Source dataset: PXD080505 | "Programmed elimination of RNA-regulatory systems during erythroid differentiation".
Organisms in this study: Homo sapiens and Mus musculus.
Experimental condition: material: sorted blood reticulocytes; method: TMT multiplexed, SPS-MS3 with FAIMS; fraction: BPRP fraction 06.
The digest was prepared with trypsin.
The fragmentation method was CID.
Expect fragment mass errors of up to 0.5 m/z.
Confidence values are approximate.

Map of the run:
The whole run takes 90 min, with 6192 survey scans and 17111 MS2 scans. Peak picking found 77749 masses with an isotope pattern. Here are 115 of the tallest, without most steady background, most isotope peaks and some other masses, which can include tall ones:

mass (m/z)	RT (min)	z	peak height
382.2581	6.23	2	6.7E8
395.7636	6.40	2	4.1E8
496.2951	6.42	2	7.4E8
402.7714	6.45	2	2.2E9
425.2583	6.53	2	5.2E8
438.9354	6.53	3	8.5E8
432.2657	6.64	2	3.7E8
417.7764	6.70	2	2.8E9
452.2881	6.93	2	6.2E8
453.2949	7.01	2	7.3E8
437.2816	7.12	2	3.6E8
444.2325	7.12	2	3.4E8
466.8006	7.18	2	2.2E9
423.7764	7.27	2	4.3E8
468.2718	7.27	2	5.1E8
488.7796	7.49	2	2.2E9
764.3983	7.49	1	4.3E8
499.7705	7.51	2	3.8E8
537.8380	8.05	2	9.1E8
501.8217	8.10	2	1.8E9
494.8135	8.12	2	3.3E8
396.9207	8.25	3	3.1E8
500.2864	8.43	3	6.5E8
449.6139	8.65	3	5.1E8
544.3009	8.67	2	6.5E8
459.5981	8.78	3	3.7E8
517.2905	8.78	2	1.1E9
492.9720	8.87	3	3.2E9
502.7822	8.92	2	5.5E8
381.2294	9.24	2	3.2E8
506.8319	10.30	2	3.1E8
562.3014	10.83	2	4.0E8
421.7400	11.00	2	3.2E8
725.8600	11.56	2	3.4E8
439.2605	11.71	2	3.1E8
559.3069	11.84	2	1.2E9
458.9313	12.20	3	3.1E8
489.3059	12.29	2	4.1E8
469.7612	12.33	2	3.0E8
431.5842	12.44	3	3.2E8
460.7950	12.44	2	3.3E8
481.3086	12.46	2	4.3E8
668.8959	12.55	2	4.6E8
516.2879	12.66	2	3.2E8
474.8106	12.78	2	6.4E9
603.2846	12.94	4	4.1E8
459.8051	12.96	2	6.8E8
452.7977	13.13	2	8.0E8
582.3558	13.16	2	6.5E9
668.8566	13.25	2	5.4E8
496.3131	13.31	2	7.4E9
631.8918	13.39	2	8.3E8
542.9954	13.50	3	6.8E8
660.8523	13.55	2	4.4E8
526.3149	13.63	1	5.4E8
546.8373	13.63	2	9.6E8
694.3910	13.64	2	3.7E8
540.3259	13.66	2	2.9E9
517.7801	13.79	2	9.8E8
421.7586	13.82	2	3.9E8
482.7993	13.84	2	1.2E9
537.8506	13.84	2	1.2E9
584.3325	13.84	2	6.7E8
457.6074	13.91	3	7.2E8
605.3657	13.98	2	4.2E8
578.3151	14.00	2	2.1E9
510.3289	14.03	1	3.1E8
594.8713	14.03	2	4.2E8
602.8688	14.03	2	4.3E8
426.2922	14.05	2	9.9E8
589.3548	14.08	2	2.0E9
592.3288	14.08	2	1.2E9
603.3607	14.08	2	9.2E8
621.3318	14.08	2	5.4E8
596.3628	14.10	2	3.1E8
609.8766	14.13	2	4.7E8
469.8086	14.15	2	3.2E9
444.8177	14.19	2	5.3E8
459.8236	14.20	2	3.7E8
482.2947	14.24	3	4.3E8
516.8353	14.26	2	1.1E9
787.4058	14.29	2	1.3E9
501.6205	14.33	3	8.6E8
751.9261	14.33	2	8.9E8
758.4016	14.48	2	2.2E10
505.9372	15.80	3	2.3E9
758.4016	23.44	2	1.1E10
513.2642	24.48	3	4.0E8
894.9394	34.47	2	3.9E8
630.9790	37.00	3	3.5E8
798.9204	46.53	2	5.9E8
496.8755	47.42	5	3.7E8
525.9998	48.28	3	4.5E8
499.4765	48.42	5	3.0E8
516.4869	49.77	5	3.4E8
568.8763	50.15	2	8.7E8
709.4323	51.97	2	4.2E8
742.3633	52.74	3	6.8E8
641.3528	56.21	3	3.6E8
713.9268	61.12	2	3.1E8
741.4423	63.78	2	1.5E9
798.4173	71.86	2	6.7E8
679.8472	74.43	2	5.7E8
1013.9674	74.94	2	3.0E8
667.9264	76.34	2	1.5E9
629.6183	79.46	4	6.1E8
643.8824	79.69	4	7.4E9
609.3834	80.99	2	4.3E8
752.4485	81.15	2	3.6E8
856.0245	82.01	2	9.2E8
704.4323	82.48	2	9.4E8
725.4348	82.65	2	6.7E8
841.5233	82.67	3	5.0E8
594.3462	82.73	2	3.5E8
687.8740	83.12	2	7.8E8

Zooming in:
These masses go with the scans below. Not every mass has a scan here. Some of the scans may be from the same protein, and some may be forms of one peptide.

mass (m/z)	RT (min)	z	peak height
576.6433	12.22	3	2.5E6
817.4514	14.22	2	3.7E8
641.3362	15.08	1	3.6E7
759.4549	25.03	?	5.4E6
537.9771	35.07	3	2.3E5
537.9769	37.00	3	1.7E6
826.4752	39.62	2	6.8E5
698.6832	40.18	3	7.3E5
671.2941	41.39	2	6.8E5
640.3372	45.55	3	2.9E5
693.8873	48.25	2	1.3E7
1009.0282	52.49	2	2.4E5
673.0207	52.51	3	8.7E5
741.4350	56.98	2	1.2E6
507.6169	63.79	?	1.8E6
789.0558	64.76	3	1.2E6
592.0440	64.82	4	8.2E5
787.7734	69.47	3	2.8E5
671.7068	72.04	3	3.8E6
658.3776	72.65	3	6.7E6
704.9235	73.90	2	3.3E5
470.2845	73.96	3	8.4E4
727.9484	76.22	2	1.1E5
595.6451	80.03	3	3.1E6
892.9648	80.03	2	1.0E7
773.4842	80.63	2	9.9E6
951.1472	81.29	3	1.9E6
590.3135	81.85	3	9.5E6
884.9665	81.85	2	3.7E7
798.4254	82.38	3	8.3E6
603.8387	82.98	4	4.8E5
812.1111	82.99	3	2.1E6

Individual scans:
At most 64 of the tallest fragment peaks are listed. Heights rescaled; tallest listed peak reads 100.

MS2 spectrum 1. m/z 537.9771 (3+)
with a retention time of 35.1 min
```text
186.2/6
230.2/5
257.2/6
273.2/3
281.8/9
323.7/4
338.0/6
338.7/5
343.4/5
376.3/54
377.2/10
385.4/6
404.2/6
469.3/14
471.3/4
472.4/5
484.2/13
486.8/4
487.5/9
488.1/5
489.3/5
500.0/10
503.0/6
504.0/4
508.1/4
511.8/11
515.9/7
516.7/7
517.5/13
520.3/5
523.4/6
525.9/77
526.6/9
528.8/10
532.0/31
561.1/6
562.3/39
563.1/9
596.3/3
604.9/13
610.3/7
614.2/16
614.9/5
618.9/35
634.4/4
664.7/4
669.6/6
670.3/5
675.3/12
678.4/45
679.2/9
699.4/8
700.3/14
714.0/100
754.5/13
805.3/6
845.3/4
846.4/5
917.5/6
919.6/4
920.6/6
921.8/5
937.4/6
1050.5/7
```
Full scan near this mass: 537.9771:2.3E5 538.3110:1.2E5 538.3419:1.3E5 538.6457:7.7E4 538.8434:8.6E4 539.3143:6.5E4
Putative peptide: NAAQRPLGELWK(+229.16) (99%)
Identified fragments: {"186.2": "b(2)", "257.2": "b(3)", "281.8": "y(2)++", "376.3": "y(1) or b(7)++", "385.4": "b(4)", "469.3": "b(9)++", "500.0": "y(11)+++", "525.9": "b(10)++", "532.0": "p-H2O+++", "562.3": "y(2)", "614.2": "y(8)++", "618.9": "b(11)++", "675.3": "y(3)", "678.4": "y(9)++", "714.0": "y(10)++", "937.4": "b(9)", "1050.5": "b(10)"}

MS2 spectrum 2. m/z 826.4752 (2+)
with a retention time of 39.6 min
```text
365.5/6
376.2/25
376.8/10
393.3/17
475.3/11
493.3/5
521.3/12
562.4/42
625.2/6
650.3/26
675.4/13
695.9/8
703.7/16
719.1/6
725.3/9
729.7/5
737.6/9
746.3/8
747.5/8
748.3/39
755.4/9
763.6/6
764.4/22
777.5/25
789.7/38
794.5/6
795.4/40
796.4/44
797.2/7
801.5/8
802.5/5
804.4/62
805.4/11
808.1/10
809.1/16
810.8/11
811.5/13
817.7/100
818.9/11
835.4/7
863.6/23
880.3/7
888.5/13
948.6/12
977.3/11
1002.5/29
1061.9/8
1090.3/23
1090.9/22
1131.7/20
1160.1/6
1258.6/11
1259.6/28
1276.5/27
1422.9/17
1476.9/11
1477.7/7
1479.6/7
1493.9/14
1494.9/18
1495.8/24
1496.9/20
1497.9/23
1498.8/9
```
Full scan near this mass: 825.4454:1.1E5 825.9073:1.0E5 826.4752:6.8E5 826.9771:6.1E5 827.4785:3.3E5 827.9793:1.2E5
Putative peptide: (+229.16)-YQENVNLSVK(+229.16) (99%)
Identified fragments: {"365.5": "a(1)", "376.2": "y(1)", "393.3": "b(1)", "475.3": "y(2)", "493.3": "a(2)", "521.3": "b(2)", "562.4": "y(3)", "650.3": "b(3)", "675.4": "y(4)", "746.3": "b(4)-H2O", "747.5": "b(4)-NH3", "764.4": "b(4)", "789.7": "y(5)", "817.7": "p-H2O++", "835.4": "a(5)", "863.6": "b(5)", "888.5": "y(6)", "1002.5": "y(7)", "1131.7": "y(8)", "1258.6": "b(9)-H2O", "1259.6": "y(9) or b(9)-NH3", "1276.5": "b(9)"}

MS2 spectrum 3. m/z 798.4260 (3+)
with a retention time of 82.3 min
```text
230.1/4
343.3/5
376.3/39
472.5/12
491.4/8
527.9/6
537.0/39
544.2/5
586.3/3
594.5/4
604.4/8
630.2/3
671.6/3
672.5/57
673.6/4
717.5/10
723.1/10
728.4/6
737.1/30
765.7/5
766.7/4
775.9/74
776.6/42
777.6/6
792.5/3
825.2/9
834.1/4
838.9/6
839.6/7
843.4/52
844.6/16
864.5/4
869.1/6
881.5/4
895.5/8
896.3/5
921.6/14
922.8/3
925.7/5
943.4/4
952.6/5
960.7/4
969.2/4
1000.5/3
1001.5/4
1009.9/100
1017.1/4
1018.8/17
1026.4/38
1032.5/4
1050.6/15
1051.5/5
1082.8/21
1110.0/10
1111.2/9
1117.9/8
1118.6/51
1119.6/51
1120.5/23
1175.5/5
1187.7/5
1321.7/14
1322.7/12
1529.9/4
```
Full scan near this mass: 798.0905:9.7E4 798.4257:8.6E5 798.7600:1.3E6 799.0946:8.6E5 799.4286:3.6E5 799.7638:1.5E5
Putative peptide: unidentified

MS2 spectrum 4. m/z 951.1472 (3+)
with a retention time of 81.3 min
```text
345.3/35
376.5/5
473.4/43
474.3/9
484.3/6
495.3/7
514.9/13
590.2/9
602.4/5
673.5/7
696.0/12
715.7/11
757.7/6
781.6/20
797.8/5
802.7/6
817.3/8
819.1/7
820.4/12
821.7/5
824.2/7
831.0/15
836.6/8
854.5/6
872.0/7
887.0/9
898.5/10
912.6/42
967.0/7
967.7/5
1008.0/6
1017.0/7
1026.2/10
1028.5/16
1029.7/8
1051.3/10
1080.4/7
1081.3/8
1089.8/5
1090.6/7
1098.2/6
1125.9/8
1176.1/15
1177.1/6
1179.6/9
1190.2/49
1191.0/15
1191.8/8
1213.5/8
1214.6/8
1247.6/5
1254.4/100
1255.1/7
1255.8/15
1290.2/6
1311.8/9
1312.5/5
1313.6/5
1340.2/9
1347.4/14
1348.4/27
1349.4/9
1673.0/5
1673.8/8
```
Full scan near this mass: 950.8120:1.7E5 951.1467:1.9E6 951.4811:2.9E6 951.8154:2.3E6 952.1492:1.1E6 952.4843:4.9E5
Putative peptide: (+229.16)-DPNTYFIVGTAMVYPEEAEPK(+229.16) + a sodium ion in place of a proton (+21.982 Da) (site open) (90%)
Identified fragments: {"345.3": "b(1)", "473.4": "y(2)", "474.3": "y(2) 13C", "602.4": "y(3)", "673.5": "y(4)", "696.0": "b(11)-H2O++", "820.4": "b(5)", "967.7": "b(6)", "1080.4": "b(7)", "1098.2": "y(17)++", "1125.9": "b(18)++", "1179.6": "b(8)", "1190.2": "b(19)++", "1213.5": "y(8)", "1214.6": "y(8) 13C", "1254.4": "y(20)++", "1312.5": "y(9)", "1313.6": "y(9) 13C", "1673.0": "y(13)"}

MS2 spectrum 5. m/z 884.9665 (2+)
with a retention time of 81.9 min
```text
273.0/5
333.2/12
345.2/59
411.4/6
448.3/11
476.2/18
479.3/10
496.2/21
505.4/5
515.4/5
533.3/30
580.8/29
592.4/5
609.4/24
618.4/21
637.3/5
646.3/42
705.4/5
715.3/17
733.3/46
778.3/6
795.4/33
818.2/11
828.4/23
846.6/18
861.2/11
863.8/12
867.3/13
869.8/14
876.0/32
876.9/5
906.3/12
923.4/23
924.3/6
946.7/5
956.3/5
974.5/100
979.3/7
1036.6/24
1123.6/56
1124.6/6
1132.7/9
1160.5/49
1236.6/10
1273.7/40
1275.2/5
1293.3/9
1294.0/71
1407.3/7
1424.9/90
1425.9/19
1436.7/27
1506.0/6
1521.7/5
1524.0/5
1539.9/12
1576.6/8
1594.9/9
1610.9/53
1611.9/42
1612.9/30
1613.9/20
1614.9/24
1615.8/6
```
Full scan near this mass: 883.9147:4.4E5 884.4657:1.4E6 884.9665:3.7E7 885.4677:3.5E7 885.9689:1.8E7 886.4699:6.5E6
Putative peptide: (+229.16)-DMGLSLQWLYSAR (99%)
Identified fragments: {"333.2": "y(3)", "345.2": "b(1)", "448.3": "a(2)", "476.2": "b(2)", "496.2": "y(4)", "505.4": "a(3)", "515.4": "b(3)-H2O", "533.3": "b(3)", "592.4": "y(5)-NH3", "609.4": "y(5)", "618.4": "a(4)", "646.3": "b(4)", "705.4": "a(5)", "715.3": "b(5)-H2O", "733.3": "b(5)", "778.3": "y(6)-NH3", "795.4": "y(6)", "828.4": "b(6)-H2O", "876.0": "p-H2O++", "923.4": "y(7)", "924.3": "y(7) 13C", "974.5": "b(7)", "1036.6": "y(8)", "1123.6": "y(9)", "1124.6": "y(9) 13C", "1160.5": "b(8)", "1236.6": "y(10)", "1273.7": "b(9)", "1424.9": "y(12)", "1425.9": "y(12) 13C", "1436.7": "b(10)", "1594.9": "b(12)"}

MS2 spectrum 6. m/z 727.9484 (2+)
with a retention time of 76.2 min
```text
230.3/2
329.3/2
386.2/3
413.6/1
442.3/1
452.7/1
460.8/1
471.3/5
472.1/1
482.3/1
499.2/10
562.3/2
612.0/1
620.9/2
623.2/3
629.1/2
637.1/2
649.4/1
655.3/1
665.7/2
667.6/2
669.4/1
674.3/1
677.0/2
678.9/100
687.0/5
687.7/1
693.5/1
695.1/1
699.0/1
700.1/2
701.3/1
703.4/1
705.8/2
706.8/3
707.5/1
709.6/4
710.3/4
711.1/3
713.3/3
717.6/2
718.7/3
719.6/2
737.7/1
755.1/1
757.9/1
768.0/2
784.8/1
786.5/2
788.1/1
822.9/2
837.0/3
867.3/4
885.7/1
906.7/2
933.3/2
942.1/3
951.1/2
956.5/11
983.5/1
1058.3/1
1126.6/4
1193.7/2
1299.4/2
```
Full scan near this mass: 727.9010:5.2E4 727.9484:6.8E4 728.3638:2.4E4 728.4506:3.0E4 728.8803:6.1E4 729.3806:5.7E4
Putative peptide: (+229.16)-VGLPAGLTALASR (90%)
Identified fragments: {"386.2": "b(2)", "471.3": "a(3)", "499.2": "b(3)", "667.6": "b(5)", "713.3": "y(7)-H2O", "956.5": "y(10)", "1126.6": "y(12)"}

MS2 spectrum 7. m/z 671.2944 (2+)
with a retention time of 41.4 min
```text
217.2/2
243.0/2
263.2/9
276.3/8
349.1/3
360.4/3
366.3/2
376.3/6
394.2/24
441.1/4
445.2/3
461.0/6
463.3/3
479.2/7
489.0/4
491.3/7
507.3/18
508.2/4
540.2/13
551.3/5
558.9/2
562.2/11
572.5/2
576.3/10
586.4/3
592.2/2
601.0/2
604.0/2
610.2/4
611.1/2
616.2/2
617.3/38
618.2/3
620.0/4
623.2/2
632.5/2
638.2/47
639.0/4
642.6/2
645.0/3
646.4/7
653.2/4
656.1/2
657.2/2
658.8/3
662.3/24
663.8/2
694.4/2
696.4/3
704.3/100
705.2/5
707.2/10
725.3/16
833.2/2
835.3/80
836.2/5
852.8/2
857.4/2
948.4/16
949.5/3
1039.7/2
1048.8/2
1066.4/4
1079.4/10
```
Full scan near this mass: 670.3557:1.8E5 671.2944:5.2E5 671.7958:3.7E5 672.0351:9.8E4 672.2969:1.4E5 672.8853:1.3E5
Putative peptide: FDMLMSPEDTR (99%)
Identified fragments: {"263.2": "b(2)", "276.3": "y(2)", "376.3": "b(3)-H2O", "394.2": "b(3)", "479.2": "a(4)", "507.3": "b(4)", "508.2": "b(4) 13C", "540.2": "y(9)++", "617.3": "y(5)", "618.2": "y(5) 13C", "638.2": "b(5)", "662.3": "p-H2O++", "704.3": "y(6)", "705.2": "y(6) 13C", "707.2": "b(6)-H2O", "725.3": "b(6)", "835.3": "y(7)", "836.2": "y(7) 13C", "948.4": "y(8)", "949.5": "y(8) 13C", "1066.4": "b(9)", "1079.4": "y(9)"}

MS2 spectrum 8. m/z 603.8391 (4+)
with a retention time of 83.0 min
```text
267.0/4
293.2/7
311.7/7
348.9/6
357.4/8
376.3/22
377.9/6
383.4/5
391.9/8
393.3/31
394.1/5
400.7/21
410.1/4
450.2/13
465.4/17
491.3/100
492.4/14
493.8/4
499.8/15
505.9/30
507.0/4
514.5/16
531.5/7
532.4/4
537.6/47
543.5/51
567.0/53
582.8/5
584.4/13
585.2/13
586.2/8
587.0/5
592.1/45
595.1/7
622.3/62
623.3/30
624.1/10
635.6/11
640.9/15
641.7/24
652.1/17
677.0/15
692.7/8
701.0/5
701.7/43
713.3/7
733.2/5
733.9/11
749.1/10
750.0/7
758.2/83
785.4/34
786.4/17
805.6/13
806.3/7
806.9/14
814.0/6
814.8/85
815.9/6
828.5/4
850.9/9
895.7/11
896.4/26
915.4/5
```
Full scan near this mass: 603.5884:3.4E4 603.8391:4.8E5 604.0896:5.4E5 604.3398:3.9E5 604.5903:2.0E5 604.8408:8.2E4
Putative peptide: (+229.16)-VANAQSFNAIGVLIYMDK(+229.16) (99%)
Identified fragments: {"311.7": "y(3)++", "357.4": "b(5)++", "376.3": "y(1)", "393.3": "y(4)++", "491.3": "y(2)", "492.4": "y(2) 13C", "567.0": "b(9)++", "584.4": "y(8)++", "585.2": "b(4)", "622.3": "y(3)", "623.3": "y(3) 13C", "640.9": "y(9)++", "652.1": "b(11)++", "701.7": "b(12)++", "713.3": "b(5)", "733.9": "y(11)++", "749.1": "b(13)-H2O++", "758.2": "b(13)++", "785.4": "y(4)", "786.4": "y(4) 13C", "805.6": "b(14)-H2O++", "806.9": "y(12)++", "814.8": "b(14)++", "850.9": "y(13)++"}

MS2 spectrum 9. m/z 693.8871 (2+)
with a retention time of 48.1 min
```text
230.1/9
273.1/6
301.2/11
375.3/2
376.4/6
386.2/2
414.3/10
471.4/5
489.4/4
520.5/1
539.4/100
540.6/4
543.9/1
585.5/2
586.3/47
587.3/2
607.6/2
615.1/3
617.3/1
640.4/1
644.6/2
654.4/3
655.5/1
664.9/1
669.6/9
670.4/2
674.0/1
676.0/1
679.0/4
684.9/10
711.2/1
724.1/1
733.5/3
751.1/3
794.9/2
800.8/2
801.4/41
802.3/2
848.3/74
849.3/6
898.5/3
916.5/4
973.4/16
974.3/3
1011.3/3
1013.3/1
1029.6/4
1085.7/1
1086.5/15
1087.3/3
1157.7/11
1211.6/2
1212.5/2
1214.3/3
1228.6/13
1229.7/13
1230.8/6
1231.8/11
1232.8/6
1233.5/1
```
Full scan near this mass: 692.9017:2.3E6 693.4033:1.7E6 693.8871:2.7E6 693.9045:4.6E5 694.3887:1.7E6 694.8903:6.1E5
Putative peptide: (+229.16)-ALGDFDYK(+229.16) (99%)
Identified fragments: {"273.1": "a(1)", "301.2": "b(1)", "376.4": "y(1)", "386.2": "a(2)", "414.3": "b(2)", "471.4": "b(3)", "539.4": "y(2)", "540.6": "y(2) 13C", "586.3": "b(4)", "587.3": "b(4) 13C", "654.4": "y(3)", "655.5": "y(3) 13C", "684.9": "p-H2O++", "733.5": "b(5)", "801.4": "y(4)", "802.3": "y(4) 13C", "848.3": "b(6)", "849.3": "b(6) 13C", "898.5": "y(5)-H2O", "916.5": "y(5)", "973.4": "y(6)", "974.3": "y(6) 13C", "1086.5": "y(7)", "1087.3": "y(7) 13C"}

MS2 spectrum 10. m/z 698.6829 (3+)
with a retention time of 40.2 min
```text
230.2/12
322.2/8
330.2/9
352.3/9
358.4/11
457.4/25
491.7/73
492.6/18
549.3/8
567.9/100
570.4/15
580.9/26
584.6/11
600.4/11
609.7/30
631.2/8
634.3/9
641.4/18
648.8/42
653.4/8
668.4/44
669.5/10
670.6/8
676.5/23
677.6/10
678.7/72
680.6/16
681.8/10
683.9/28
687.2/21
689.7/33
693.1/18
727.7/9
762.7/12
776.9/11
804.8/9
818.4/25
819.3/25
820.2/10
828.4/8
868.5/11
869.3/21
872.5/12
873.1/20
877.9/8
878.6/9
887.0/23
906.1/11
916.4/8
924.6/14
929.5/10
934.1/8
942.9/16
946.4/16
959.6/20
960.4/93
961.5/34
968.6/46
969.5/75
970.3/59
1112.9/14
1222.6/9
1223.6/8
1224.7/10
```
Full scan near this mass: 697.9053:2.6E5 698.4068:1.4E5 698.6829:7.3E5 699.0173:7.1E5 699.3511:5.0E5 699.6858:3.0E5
Putative peptide: no confident match

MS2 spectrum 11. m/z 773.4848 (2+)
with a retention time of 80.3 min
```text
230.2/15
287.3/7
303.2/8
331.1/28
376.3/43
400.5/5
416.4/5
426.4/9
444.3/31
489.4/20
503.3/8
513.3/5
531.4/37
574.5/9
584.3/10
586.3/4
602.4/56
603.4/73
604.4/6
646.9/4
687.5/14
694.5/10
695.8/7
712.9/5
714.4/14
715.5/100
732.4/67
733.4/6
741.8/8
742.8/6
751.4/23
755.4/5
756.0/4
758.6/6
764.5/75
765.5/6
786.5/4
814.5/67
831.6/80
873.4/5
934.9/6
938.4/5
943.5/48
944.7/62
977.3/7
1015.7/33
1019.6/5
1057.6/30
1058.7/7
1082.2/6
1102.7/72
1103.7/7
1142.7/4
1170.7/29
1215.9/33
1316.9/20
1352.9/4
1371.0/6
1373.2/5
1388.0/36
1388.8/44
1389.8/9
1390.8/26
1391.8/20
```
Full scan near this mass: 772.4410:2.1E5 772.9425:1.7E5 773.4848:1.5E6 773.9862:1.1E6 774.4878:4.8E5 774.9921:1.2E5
Putative peptide: (+229.16)-TLSALVENLK(+229.16) (99%)
Identified fragments: {"303.2": "a(1)", "331.1": "b(1)", "376.3": "y(1)", "426.4": "b(2)-H2O", "444.3": "b(2)", "489.4": "y(2)", "503.3": "a(3)", "513.3": "b(3)-H2O", "531.4": "b(3)", "574.5": "a(4)", "584.3": "b(4)-H2O", "586.3": "y(3)-NH3", "602.4": "b(4)", "603.4": "y(3)", "604.4": "y(3) 13C", "687.5": "a(5)", "714.4": "y(4)-H2O", "715.5": "b(5)", "732.4": "y(4)", "733.4": "y(4) 13C", "764.5": "p-H2O++", "786.5": "a(6)", "814.5": "b(6)", "831.6": "y(5)", "943.5": "b(7)", "944.7": "y(6)", "1015.7": "y(7)", "1057.6": "b(8)", "1058.7": "b(8) 13C", "1102.7": "y(8)", "1103.7": "y(8) 13C", "1142.7": "a(9)", "1170.7": "b(9)", "1215.9": "y(9)"}

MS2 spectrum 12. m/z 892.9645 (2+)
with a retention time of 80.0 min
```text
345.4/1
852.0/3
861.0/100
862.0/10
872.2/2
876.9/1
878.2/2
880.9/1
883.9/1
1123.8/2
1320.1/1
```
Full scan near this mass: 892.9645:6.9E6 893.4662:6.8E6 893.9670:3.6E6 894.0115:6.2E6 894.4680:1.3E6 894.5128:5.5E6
Putative peptide: (+229.16)-DM(+15.99)GLSLQWLYSAR (90%)
Identified fragments: {"345.4": "b(1)", "1123.8": "y(9)"}

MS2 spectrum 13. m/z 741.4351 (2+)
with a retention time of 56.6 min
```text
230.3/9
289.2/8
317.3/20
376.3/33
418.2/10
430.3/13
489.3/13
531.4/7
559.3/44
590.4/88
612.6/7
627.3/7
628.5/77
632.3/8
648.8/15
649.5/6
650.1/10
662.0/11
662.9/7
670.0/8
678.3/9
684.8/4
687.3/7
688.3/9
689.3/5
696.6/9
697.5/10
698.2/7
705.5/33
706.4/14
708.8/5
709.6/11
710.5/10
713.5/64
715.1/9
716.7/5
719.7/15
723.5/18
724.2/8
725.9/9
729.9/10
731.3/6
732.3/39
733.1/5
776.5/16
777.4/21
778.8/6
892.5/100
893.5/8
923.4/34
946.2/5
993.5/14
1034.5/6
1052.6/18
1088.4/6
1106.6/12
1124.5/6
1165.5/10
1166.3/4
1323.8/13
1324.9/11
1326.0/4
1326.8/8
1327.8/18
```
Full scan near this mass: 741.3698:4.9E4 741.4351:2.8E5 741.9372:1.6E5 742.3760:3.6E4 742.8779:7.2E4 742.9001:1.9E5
Putative peptide: (+229.16)-SIEFADTIK(+229.16) (99%)
Identified fragments: {"289.2": "a(1)", "317.3": "b(1)", "376.3": "y(1)", "430.3": "b(2)", "489.3": "y(2)", "531.4": "a(3)", "559.3": "b(3)", "590.4": "y(3)", "687.3": "y(4)-H2O", "688.3": "b(4)-H2O or y(4)-NH3", "705.5": "y(4)", "706.4": "b(4)", "732.3": "p-H2O++", "776.5": "y(5)", "777.4": "b(5)", "892.5": "b(6)", "893.5": "b(6) 13C", "923.4": "y(6)", "993.5": "b(7)", "1034.5": "y(7)-H2O", "1052.6": "y(7)", "1106.6": "b(8)"}

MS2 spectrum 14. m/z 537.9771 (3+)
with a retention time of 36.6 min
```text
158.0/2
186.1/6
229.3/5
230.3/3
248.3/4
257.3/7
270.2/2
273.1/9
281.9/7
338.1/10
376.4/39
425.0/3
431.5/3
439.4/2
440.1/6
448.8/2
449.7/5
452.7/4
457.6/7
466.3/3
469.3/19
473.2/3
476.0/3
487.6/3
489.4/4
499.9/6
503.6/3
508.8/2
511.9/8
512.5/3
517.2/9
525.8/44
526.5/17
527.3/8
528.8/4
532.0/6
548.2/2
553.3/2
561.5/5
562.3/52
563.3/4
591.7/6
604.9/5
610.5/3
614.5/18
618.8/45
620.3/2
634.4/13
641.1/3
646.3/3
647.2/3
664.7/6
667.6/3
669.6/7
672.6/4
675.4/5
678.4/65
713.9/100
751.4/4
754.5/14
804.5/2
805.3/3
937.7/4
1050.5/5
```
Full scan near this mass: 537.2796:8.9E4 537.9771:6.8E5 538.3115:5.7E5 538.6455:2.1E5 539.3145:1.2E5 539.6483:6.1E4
Same precursor as scan 1, but 2 min later. Shared peaks include scan 1's b(10), b(10)++, b(11)++, y(2), y(3), y(8)++, y(9)++ and y(10)++.
Putative peptide: NAAQRPLGELWK(+229.16) (99%)
Identified fragments: {"186.1": "b(2)", "229.3": "a(3)", "257.3": "b(3)", "338.1": "y(3)++", "376.4": "y(1)", "469.3": "b(9)++", "517.2": "b(10)-H2O++", "525.8": "b(10)++", "562.3": "y(2)", "563.3": "y(2) 13C", "614.5": "y(8)++", "618.8": "b(11)++", "675.4": "y(3)", "678.4": "y(9)++", "713.9": "y(10)++", "751.4": "b(7)", "804.5": "y(4)", "937.7": "b(9)", "1050.5": "b(10)"}

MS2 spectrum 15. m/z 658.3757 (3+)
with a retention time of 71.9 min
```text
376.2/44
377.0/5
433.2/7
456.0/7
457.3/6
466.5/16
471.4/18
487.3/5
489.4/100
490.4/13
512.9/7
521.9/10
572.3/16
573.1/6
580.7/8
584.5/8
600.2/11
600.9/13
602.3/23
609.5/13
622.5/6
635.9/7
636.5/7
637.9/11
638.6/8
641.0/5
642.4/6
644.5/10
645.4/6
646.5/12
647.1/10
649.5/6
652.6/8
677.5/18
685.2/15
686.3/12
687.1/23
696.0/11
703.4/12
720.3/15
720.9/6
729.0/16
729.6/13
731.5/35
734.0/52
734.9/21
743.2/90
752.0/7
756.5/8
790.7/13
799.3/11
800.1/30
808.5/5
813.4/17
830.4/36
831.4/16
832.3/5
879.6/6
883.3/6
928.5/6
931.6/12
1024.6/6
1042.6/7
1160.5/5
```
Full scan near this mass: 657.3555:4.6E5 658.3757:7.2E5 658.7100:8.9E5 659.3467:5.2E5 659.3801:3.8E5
Putative peptide: (+229.16)-DAALMVTNDGAT(-18.01)ILK(+229.16) (85%)
Identified fragments: {"376.2": "y(1)", "377.0": "y(1) 13C", "466.5": "b(7)++", "487.3": "b(3)", "489.4": "y(2)", "490.4": "y(2) 13C", "521.9": "y(8)++", "580.7": "b(9)++", "584.5": "y(3)-H2O", "600.2": "b(4)", "602.3": "y(3)", "609.5": "b(10)++", "635.9": "b(11)-H2O++", "677.5": "b(12)-H2O++", "685.2": "y(4)", "703.4": "a(5)", "731.5": "b(5)", "734.0": "b(13)-H2O++", "743.2": "b(13)++", "756.5": "y(5)", "799.3": "b(14)++", "813.4": "y(6)", "830.4": "b(6)", "831.4": "b(6) 13C", "928.5": "y(7)", "931.6": "b(7)", "1024.6": "y(8)-H2O", "1042.6": "y(8)", "1160.5": "b(9)"}

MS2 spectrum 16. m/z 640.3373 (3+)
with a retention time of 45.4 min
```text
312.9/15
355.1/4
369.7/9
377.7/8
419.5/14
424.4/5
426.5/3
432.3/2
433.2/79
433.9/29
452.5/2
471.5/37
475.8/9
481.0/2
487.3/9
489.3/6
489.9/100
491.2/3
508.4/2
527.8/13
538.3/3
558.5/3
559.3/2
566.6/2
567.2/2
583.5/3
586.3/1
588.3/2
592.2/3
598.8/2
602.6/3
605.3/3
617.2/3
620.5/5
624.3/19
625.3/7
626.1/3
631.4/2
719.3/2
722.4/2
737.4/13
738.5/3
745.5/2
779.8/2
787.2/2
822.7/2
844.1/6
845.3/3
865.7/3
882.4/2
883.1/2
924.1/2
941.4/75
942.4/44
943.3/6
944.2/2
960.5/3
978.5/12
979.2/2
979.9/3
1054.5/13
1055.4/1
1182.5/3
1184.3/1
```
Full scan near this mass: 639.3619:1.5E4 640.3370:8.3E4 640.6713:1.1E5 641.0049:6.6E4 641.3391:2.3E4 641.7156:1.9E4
Putative peptide: (+229.16)-AGEHIQLPGGSFGYTR (99%)
Identified fragments: {"312.9": "b(4)++", "369.7": "b(5)++", "433.2": "b(6)++", "471.5": "y(9)++", "487.3": "b(3)", "489.9": "b(7)++", "527.8": "y(10)++", "538.3": "b(8)++", "624.3": "b(4)", "719.3": "b(5)-H2O", "737.4": "b(5)", "738.5": "b(5) 13C", "941.4": "y(9)", "942.4": "y(9) 13C", "960.5": "b(7)-H2O", "978.5": "b(7)", "1054.5": "y(10)", "1055.4": "y(10) 13C", "1182.5": "y(11)"}

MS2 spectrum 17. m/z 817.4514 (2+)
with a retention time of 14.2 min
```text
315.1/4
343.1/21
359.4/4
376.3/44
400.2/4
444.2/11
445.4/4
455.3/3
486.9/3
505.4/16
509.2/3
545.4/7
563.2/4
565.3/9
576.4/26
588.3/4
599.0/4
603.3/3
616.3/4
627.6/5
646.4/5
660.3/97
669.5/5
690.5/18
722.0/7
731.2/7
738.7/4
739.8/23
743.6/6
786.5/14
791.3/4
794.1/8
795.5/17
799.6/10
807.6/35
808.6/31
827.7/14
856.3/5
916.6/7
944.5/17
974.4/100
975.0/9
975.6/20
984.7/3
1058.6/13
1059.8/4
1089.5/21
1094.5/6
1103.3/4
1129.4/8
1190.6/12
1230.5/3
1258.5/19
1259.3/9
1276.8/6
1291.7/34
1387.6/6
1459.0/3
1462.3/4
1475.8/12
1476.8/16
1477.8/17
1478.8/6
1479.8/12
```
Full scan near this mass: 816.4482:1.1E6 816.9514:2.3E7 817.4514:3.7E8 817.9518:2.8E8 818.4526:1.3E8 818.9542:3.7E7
Putative peptide: (+229.16)-LTTDFHNAEK(+229.16) (99%)
Identified fragments: {"315.1": "a(1)", "343.1": "b(1)", "359.4": "y(1)-NH3", "376.3": "y(1)", "444.2": "b(2)", "505.4": "y(2)", "545.4": "b(3)", "565.3": "b(8)++", "576.4": "y(3)", "646.4": "y(9)++", "660.3": "b(4)", "690.5": "y(4)", "807.6": "b(5)", "827.7": "y(5)", "944.5": "b(6)", "974.4": "y(6)", "1058.6": "b(7)", "1059.8": "b(7) 13C", "1089.5": "y(7)", "1129.4": "b(8)", "1190.6": "y(8)", "1258.5": "b(9)", "1291.7": "y(9)"}

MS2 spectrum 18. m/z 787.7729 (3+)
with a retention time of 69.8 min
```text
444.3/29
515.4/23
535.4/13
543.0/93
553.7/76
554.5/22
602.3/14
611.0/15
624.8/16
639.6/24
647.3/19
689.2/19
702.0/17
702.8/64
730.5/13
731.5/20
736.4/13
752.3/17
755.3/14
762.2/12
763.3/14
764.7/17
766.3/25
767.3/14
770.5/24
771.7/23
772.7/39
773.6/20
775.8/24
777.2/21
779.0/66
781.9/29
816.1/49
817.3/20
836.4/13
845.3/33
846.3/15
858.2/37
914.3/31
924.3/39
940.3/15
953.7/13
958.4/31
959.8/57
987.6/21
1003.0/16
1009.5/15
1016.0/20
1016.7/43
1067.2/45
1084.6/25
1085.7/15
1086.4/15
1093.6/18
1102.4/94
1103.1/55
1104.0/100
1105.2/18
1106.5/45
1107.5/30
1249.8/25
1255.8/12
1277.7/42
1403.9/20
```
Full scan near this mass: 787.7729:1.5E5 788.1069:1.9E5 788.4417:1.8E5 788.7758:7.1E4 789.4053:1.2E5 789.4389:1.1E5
Putative peptide: (+229.16)-TLASENIPSLPPGGELASK(+229.16) with a sodium ion in place of a proton (+21.982 Da) (unlocalised) (90%)
Identified fragments: {"444.3": "b(2)", "515.4": "b(3)", "553.7": "y(9)++", "602.3": "b(4)", "647.3": "y(4)", "702.8": "y(12)++", "731.5": "b(5)", "781.9": "p-H2O+++", "816.1": "y(14)++", "845.3": "b(6)", "846.3": "b(6) 13C", "858.2": "b(15)++", "914.3": "b(16)++", "924.3": "y(16)++", "958.4": "b(7)", "959.8": "y(17)++", "1009.5": "y(8)", "1016.0": "y(18)++", "1106.5": "y(9)", "1107.5": "y(9) 13C", "1255.8": "b(10)"}

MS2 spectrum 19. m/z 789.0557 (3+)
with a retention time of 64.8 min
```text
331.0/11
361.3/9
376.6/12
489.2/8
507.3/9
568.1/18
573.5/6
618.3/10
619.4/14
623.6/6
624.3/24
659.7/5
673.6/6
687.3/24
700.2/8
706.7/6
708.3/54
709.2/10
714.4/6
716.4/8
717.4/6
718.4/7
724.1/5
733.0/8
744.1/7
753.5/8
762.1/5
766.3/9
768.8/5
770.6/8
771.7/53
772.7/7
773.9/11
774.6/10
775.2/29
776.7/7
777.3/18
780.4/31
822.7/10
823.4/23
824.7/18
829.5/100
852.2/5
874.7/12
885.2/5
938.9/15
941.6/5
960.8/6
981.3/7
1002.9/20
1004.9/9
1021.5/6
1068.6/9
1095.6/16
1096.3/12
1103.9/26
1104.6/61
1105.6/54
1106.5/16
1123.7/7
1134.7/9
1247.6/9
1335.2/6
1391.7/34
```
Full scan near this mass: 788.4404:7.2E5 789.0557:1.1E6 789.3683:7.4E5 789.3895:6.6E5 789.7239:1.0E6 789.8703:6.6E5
Putative peptide: (+229.16)-MQEVVANLQYDDGSGMK(+229.16) with a sodium ion in place of a proton (+21.982 Da) (unlocalised) (90%)
Identified fragments: {"361.3": "b(1)", "489.2": "b(2)", "507.3": "y(2)", "618.3": "b(3)", "708.3": "y(5)", "709.2": "y(5) 13C", "766.3": "y(12)-H2O++", "771.7": "b(11)++", "775.2": "y(12)++", "823.4": "y(6)", "829.5": "b(12)++", "874.7": "y(14)++", "938.9": "y(15)++", "1002.9": "y(16)++", "1123.7": "y(8)"}

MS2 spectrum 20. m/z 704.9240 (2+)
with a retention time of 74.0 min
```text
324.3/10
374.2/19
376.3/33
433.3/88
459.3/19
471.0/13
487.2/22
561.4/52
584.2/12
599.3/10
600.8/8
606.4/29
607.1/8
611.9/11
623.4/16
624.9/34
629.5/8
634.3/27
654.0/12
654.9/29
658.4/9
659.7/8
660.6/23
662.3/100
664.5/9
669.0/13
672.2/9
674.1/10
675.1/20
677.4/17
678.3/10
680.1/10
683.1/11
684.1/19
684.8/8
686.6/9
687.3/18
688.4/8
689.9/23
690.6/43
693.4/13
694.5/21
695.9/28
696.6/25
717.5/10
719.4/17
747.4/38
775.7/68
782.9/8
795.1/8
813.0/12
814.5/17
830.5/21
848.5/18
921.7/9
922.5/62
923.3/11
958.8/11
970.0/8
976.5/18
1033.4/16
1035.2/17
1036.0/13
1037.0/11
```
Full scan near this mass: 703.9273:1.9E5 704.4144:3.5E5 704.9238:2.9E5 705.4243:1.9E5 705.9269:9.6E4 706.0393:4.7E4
Putative peptide: YPILFLTQGK(+229.16) (99%)
Identified fragments: {"374.2": "b(3)", "376.3": "y(1)", "433.3": "y(2)", "459.3": "a(4)", "487.2": "b(4)", "561.4": "y(3)", "623.4": "y(9)++", "634.3": "b(5)", "662.3": "y(4)", "695.9": "p-H2O++", "747.4": "b(6)", "775.7": "y(5)", "830.5": "b(7)-H2O", "848.5": "b(7)", "922.5": "y(6)", "923.3": "y(6) 13C", "976.5": "b(8)"}

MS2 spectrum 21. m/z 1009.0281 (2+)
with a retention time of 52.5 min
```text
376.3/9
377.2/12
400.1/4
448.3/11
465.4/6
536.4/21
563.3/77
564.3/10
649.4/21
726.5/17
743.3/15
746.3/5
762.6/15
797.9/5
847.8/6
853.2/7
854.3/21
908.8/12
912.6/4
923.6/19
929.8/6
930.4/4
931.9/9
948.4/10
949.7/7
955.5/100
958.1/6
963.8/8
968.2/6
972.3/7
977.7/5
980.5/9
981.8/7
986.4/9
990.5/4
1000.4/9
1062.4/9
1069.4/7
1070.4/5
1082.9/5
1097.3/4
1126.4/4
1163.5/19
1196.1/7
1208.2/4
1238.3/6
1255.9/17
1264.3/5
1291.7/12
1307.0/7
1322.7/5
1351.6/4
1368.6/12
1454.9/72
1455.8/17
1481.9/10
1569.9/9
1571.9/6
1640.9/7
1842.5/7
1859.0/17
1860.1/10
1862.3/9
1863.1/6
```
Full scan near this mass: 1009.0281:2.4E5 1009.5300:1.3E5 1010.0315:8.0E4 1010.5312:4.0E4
Putative peptide: (+229.16)-FADYQTNGEIIC(+57.02)K(+229.16) (99%)
Identified fragments: {"376.3": "y(1)", "377.2": "b(1)", "448.3": "b(2)", "536.4": "y(2)", "563.3": "b(3)", "564.3": "b(3) 13C", "649.4": "y(3)", "726.5": "b(4)", "762.6": "y(4)", "854.3": "b(5)", "930.4": "y(6)-H2O", "948.4": "y(6)", "955.5": "b(6)", "1062.4": "y(7)", "1069.4": "b(7)", "1070.4": "b(7) 13C", "1126.4": "b(8)", "1163.5": "y(8)", "1291.7": "y(9)", "1351.6": "b(10)-NH3", "1368.6": "b(10)", "1454.9": "y(10)", "1455.8": "y(10) 13C", "1481.9": "b(11)", "1569.9": "y(11)", "1640.9": "y(12)"}

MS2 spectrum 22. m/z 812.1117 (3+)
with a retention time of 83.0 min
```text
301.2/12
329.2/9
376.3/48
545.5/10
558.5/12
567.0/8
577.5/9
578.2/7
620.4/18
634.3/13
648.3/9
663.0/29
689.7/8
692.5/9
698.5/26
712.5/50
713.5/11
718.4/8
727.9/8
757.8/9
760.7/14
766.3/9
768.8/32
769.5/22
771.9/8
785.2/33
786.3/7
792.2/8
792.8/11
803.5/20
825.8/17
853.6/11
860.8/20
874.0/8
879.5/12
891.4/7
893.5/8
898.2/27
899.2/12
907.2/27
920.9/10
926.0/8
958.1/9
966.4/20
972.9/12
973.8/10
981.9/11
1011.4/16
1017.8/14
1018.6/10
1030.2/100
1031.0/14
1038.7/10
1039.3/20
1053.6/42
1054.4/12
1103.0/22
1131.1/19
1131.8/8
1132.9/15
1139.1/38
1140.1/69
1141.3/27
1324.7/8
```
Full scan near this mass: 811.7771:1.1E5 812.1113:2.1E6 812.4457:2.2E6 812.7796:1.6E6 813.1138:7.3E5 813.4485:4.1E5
Putative peptide: no confident match

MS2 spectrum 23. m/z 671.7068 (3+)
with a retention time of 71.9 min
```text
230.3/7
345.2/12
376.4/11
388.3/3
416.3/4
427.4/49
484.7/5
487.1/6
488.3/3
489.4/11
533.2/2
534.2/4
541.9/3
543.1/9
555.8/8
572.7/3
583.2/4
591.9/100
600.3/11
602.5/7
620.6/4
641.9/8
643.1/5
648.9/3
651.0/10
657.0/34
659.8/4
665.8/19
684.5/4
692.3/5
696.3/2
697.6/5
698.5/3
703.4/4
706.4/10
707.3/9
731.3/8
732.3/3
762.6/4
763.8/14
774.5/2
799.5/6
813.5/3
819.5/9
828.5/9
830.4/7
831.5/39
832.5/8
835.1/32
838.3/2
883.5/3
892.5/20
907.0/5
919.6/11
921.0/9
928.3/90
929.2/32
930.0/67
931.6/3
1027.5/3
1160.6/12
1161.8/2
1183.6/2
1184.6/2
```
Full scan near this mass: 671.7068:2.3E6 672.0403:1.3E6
Against scan 15, this peptide measures about 39.99 Da heavier. The peaks in common include scan 15's b(4), b(5), b(6), b(7), y(1), y(2) and y(3). Moved by the same mass, divided by the ion's charge: that scan's b(14)++ to 819.5, y(8)++ to 541.9.
Putative peptide: (+229.16)-DAALMVTNDGATILK(+229.16) with a sodium ion in place of a proton (+21.982 Da) (unlocalised) (90%)
Identified fragments: {"345.2": "b(1)", "376.4": "y(1)", "416.3": "b(2)", "489.4": "y(2)", "541.9": "y(8)++", "591.9": "b(9)++", "600.3": "b(4)", "602.5": "y(3)", "620.6": "b(10)++", "641.9": "y(10)++", "665.8": "p-H2O+++", "706.4": "b(12)++", "731.3": "b(5)", "732.3": "b(5) 13C", "763.8": "y(12)++", "774.5": "y(5)", "799.5": "y(13)++", "819.5": "b(14)++", "830.4": "b(6)", "831.5": "y(6)", "832.5": "y(6) 13C", "835.1": "y(14)++", "931.6": "b(7)", "1027.5": "b(8)-H2O", "1183.6": "y(9)", "1184.6": "y(9) 13C"}

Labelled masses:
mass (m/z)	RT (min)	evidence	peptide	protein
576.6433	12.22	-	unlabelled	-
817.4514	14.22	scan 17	(+229.16)-LTTDFHNAEK(+229.16)	Tfrc
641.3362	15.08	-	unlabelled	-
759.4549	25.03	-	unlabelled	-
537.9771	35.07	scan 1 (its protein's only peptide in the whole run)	NAAQRPLGELWK(+229.16)	Dtymk (rests on one peptide)
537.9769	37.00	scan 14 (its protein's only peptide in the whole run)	NAAQRPLGELWK(+229.16)	Dtymk (rests on one peptide)
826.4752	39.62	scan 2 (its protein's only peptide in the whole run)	(+229.16)-YQENVNLSVK(+229.16)	Haus6 (rests on one peptide)
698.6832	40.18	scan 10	unlabelled	-
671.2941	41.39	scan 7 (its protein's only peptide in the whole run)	FDMLMSPEDTR	Lrrc20 (rests on one peptide)
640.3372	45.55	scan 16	(+229.16)-AGEHIQLPGGSFGYTR	Aldh9a1
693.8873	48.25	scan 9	(+229.16)-ALGDFDYK(+229.16)	Ppm1a
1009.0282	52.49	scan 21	(+229.16)-FADYQTNGEIIC(+57.02)K(+229.16)	Ifih1
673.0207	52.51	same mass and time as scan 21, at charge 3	(+229.16)-FADYQTNGEIIC(+57.02)K(+229.16)	Ifih1
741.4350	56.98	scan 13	(+229.16)-SIEFADTIK(+229.16)	Tfrc
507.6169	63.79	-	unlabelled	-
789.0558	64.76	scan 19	(+229.16)-MQEVVANLQYDDGSGMK(+229.16) + a sodium ion in place of a proton (+21.982 Da) (site open)	Ddb1
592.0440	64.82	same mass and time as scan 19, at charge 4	(+229.16)-MQEVVANLQYDDGSGMK(+229.16) + a sodium ion in place of a proton (+21.982 Da) (site open)	Ddb1
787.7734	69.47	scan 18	(+229.16)-TLASENIPSLPPGGELASK(+229.16) and a sodium ion in place of a proton (+21.982 Da), position not fixed by the fragments	Ppm1a
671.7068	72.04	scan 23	(+229.16)-DAALMVTNDGATILK(+229.16) + a sodium ion in place of a proton (+21.982 Da) (site open)	Cct2
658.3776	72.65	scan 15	(+229.16)-DAALMVTNDGAT(-18.01)ILK(+229.16)	Cct2
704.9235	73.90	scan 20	YPILFLTQGK(+229.16)	Gpcpd1
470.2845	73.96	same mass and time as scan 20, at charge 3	YPILFLTQGK(+229.16)	Gpcpd1
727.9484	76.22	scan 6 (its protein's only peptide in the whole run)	(+229.16)-VGLPAGLTALASR	Anks1a (rests on one peptide)
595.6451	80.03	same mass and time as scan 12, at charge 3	(+229.16)-DM(+15.99)GLSLQWLYSAR	Tfrc
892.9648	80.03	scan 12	(+229.16)-DM(+15.99)GLSLQWLYSAR	Tfrc
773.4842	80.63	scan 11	(+229.16)-TLSALVENLK(+229.16)	Tfrc
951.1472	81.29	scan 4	(+229.16)-DPNTYFIVGTAMVYPEEAEPK(+229.16) plus a sodium ion in place of a proton (+21.982 Da), site not determined	Ddb1
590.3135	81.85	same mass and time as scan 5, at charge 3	(+229.16)-DMGLSLQWLYSAR	Tfrc
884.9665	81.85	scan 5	(+229.16)-DMGLSLQWLYSAR	Tfrc
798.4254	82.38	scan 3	unlabelled	-
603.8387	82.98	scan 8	(+229.16)-VANAQSFNAIGVLIYMDK(+229.16)	Tfrc
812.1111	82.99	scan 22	unlabelled	-

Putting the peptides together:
- Scans 4 and 19: 2 peptides of DNA damage-binding protein 1 (Ddb1, Q3U1J4). These scans cover residues 824-844 and 1105-1121 of its 1140 residues.
- Scans 5, 8, 11, 12, 13 and 17: 5 peptides of Transferrin receptor protein 1 (Tfrc, Q62351). These scans cover residues 139-147, 270-287, 637-649, 659-668 and 711-720 of its 763 residues.
- Scans 9 and 18: 2 peptides of Protein phosphatase 1A (Ppm1a, P49443). These scans cover residues 196-203 and 336-354 of its 382 residues.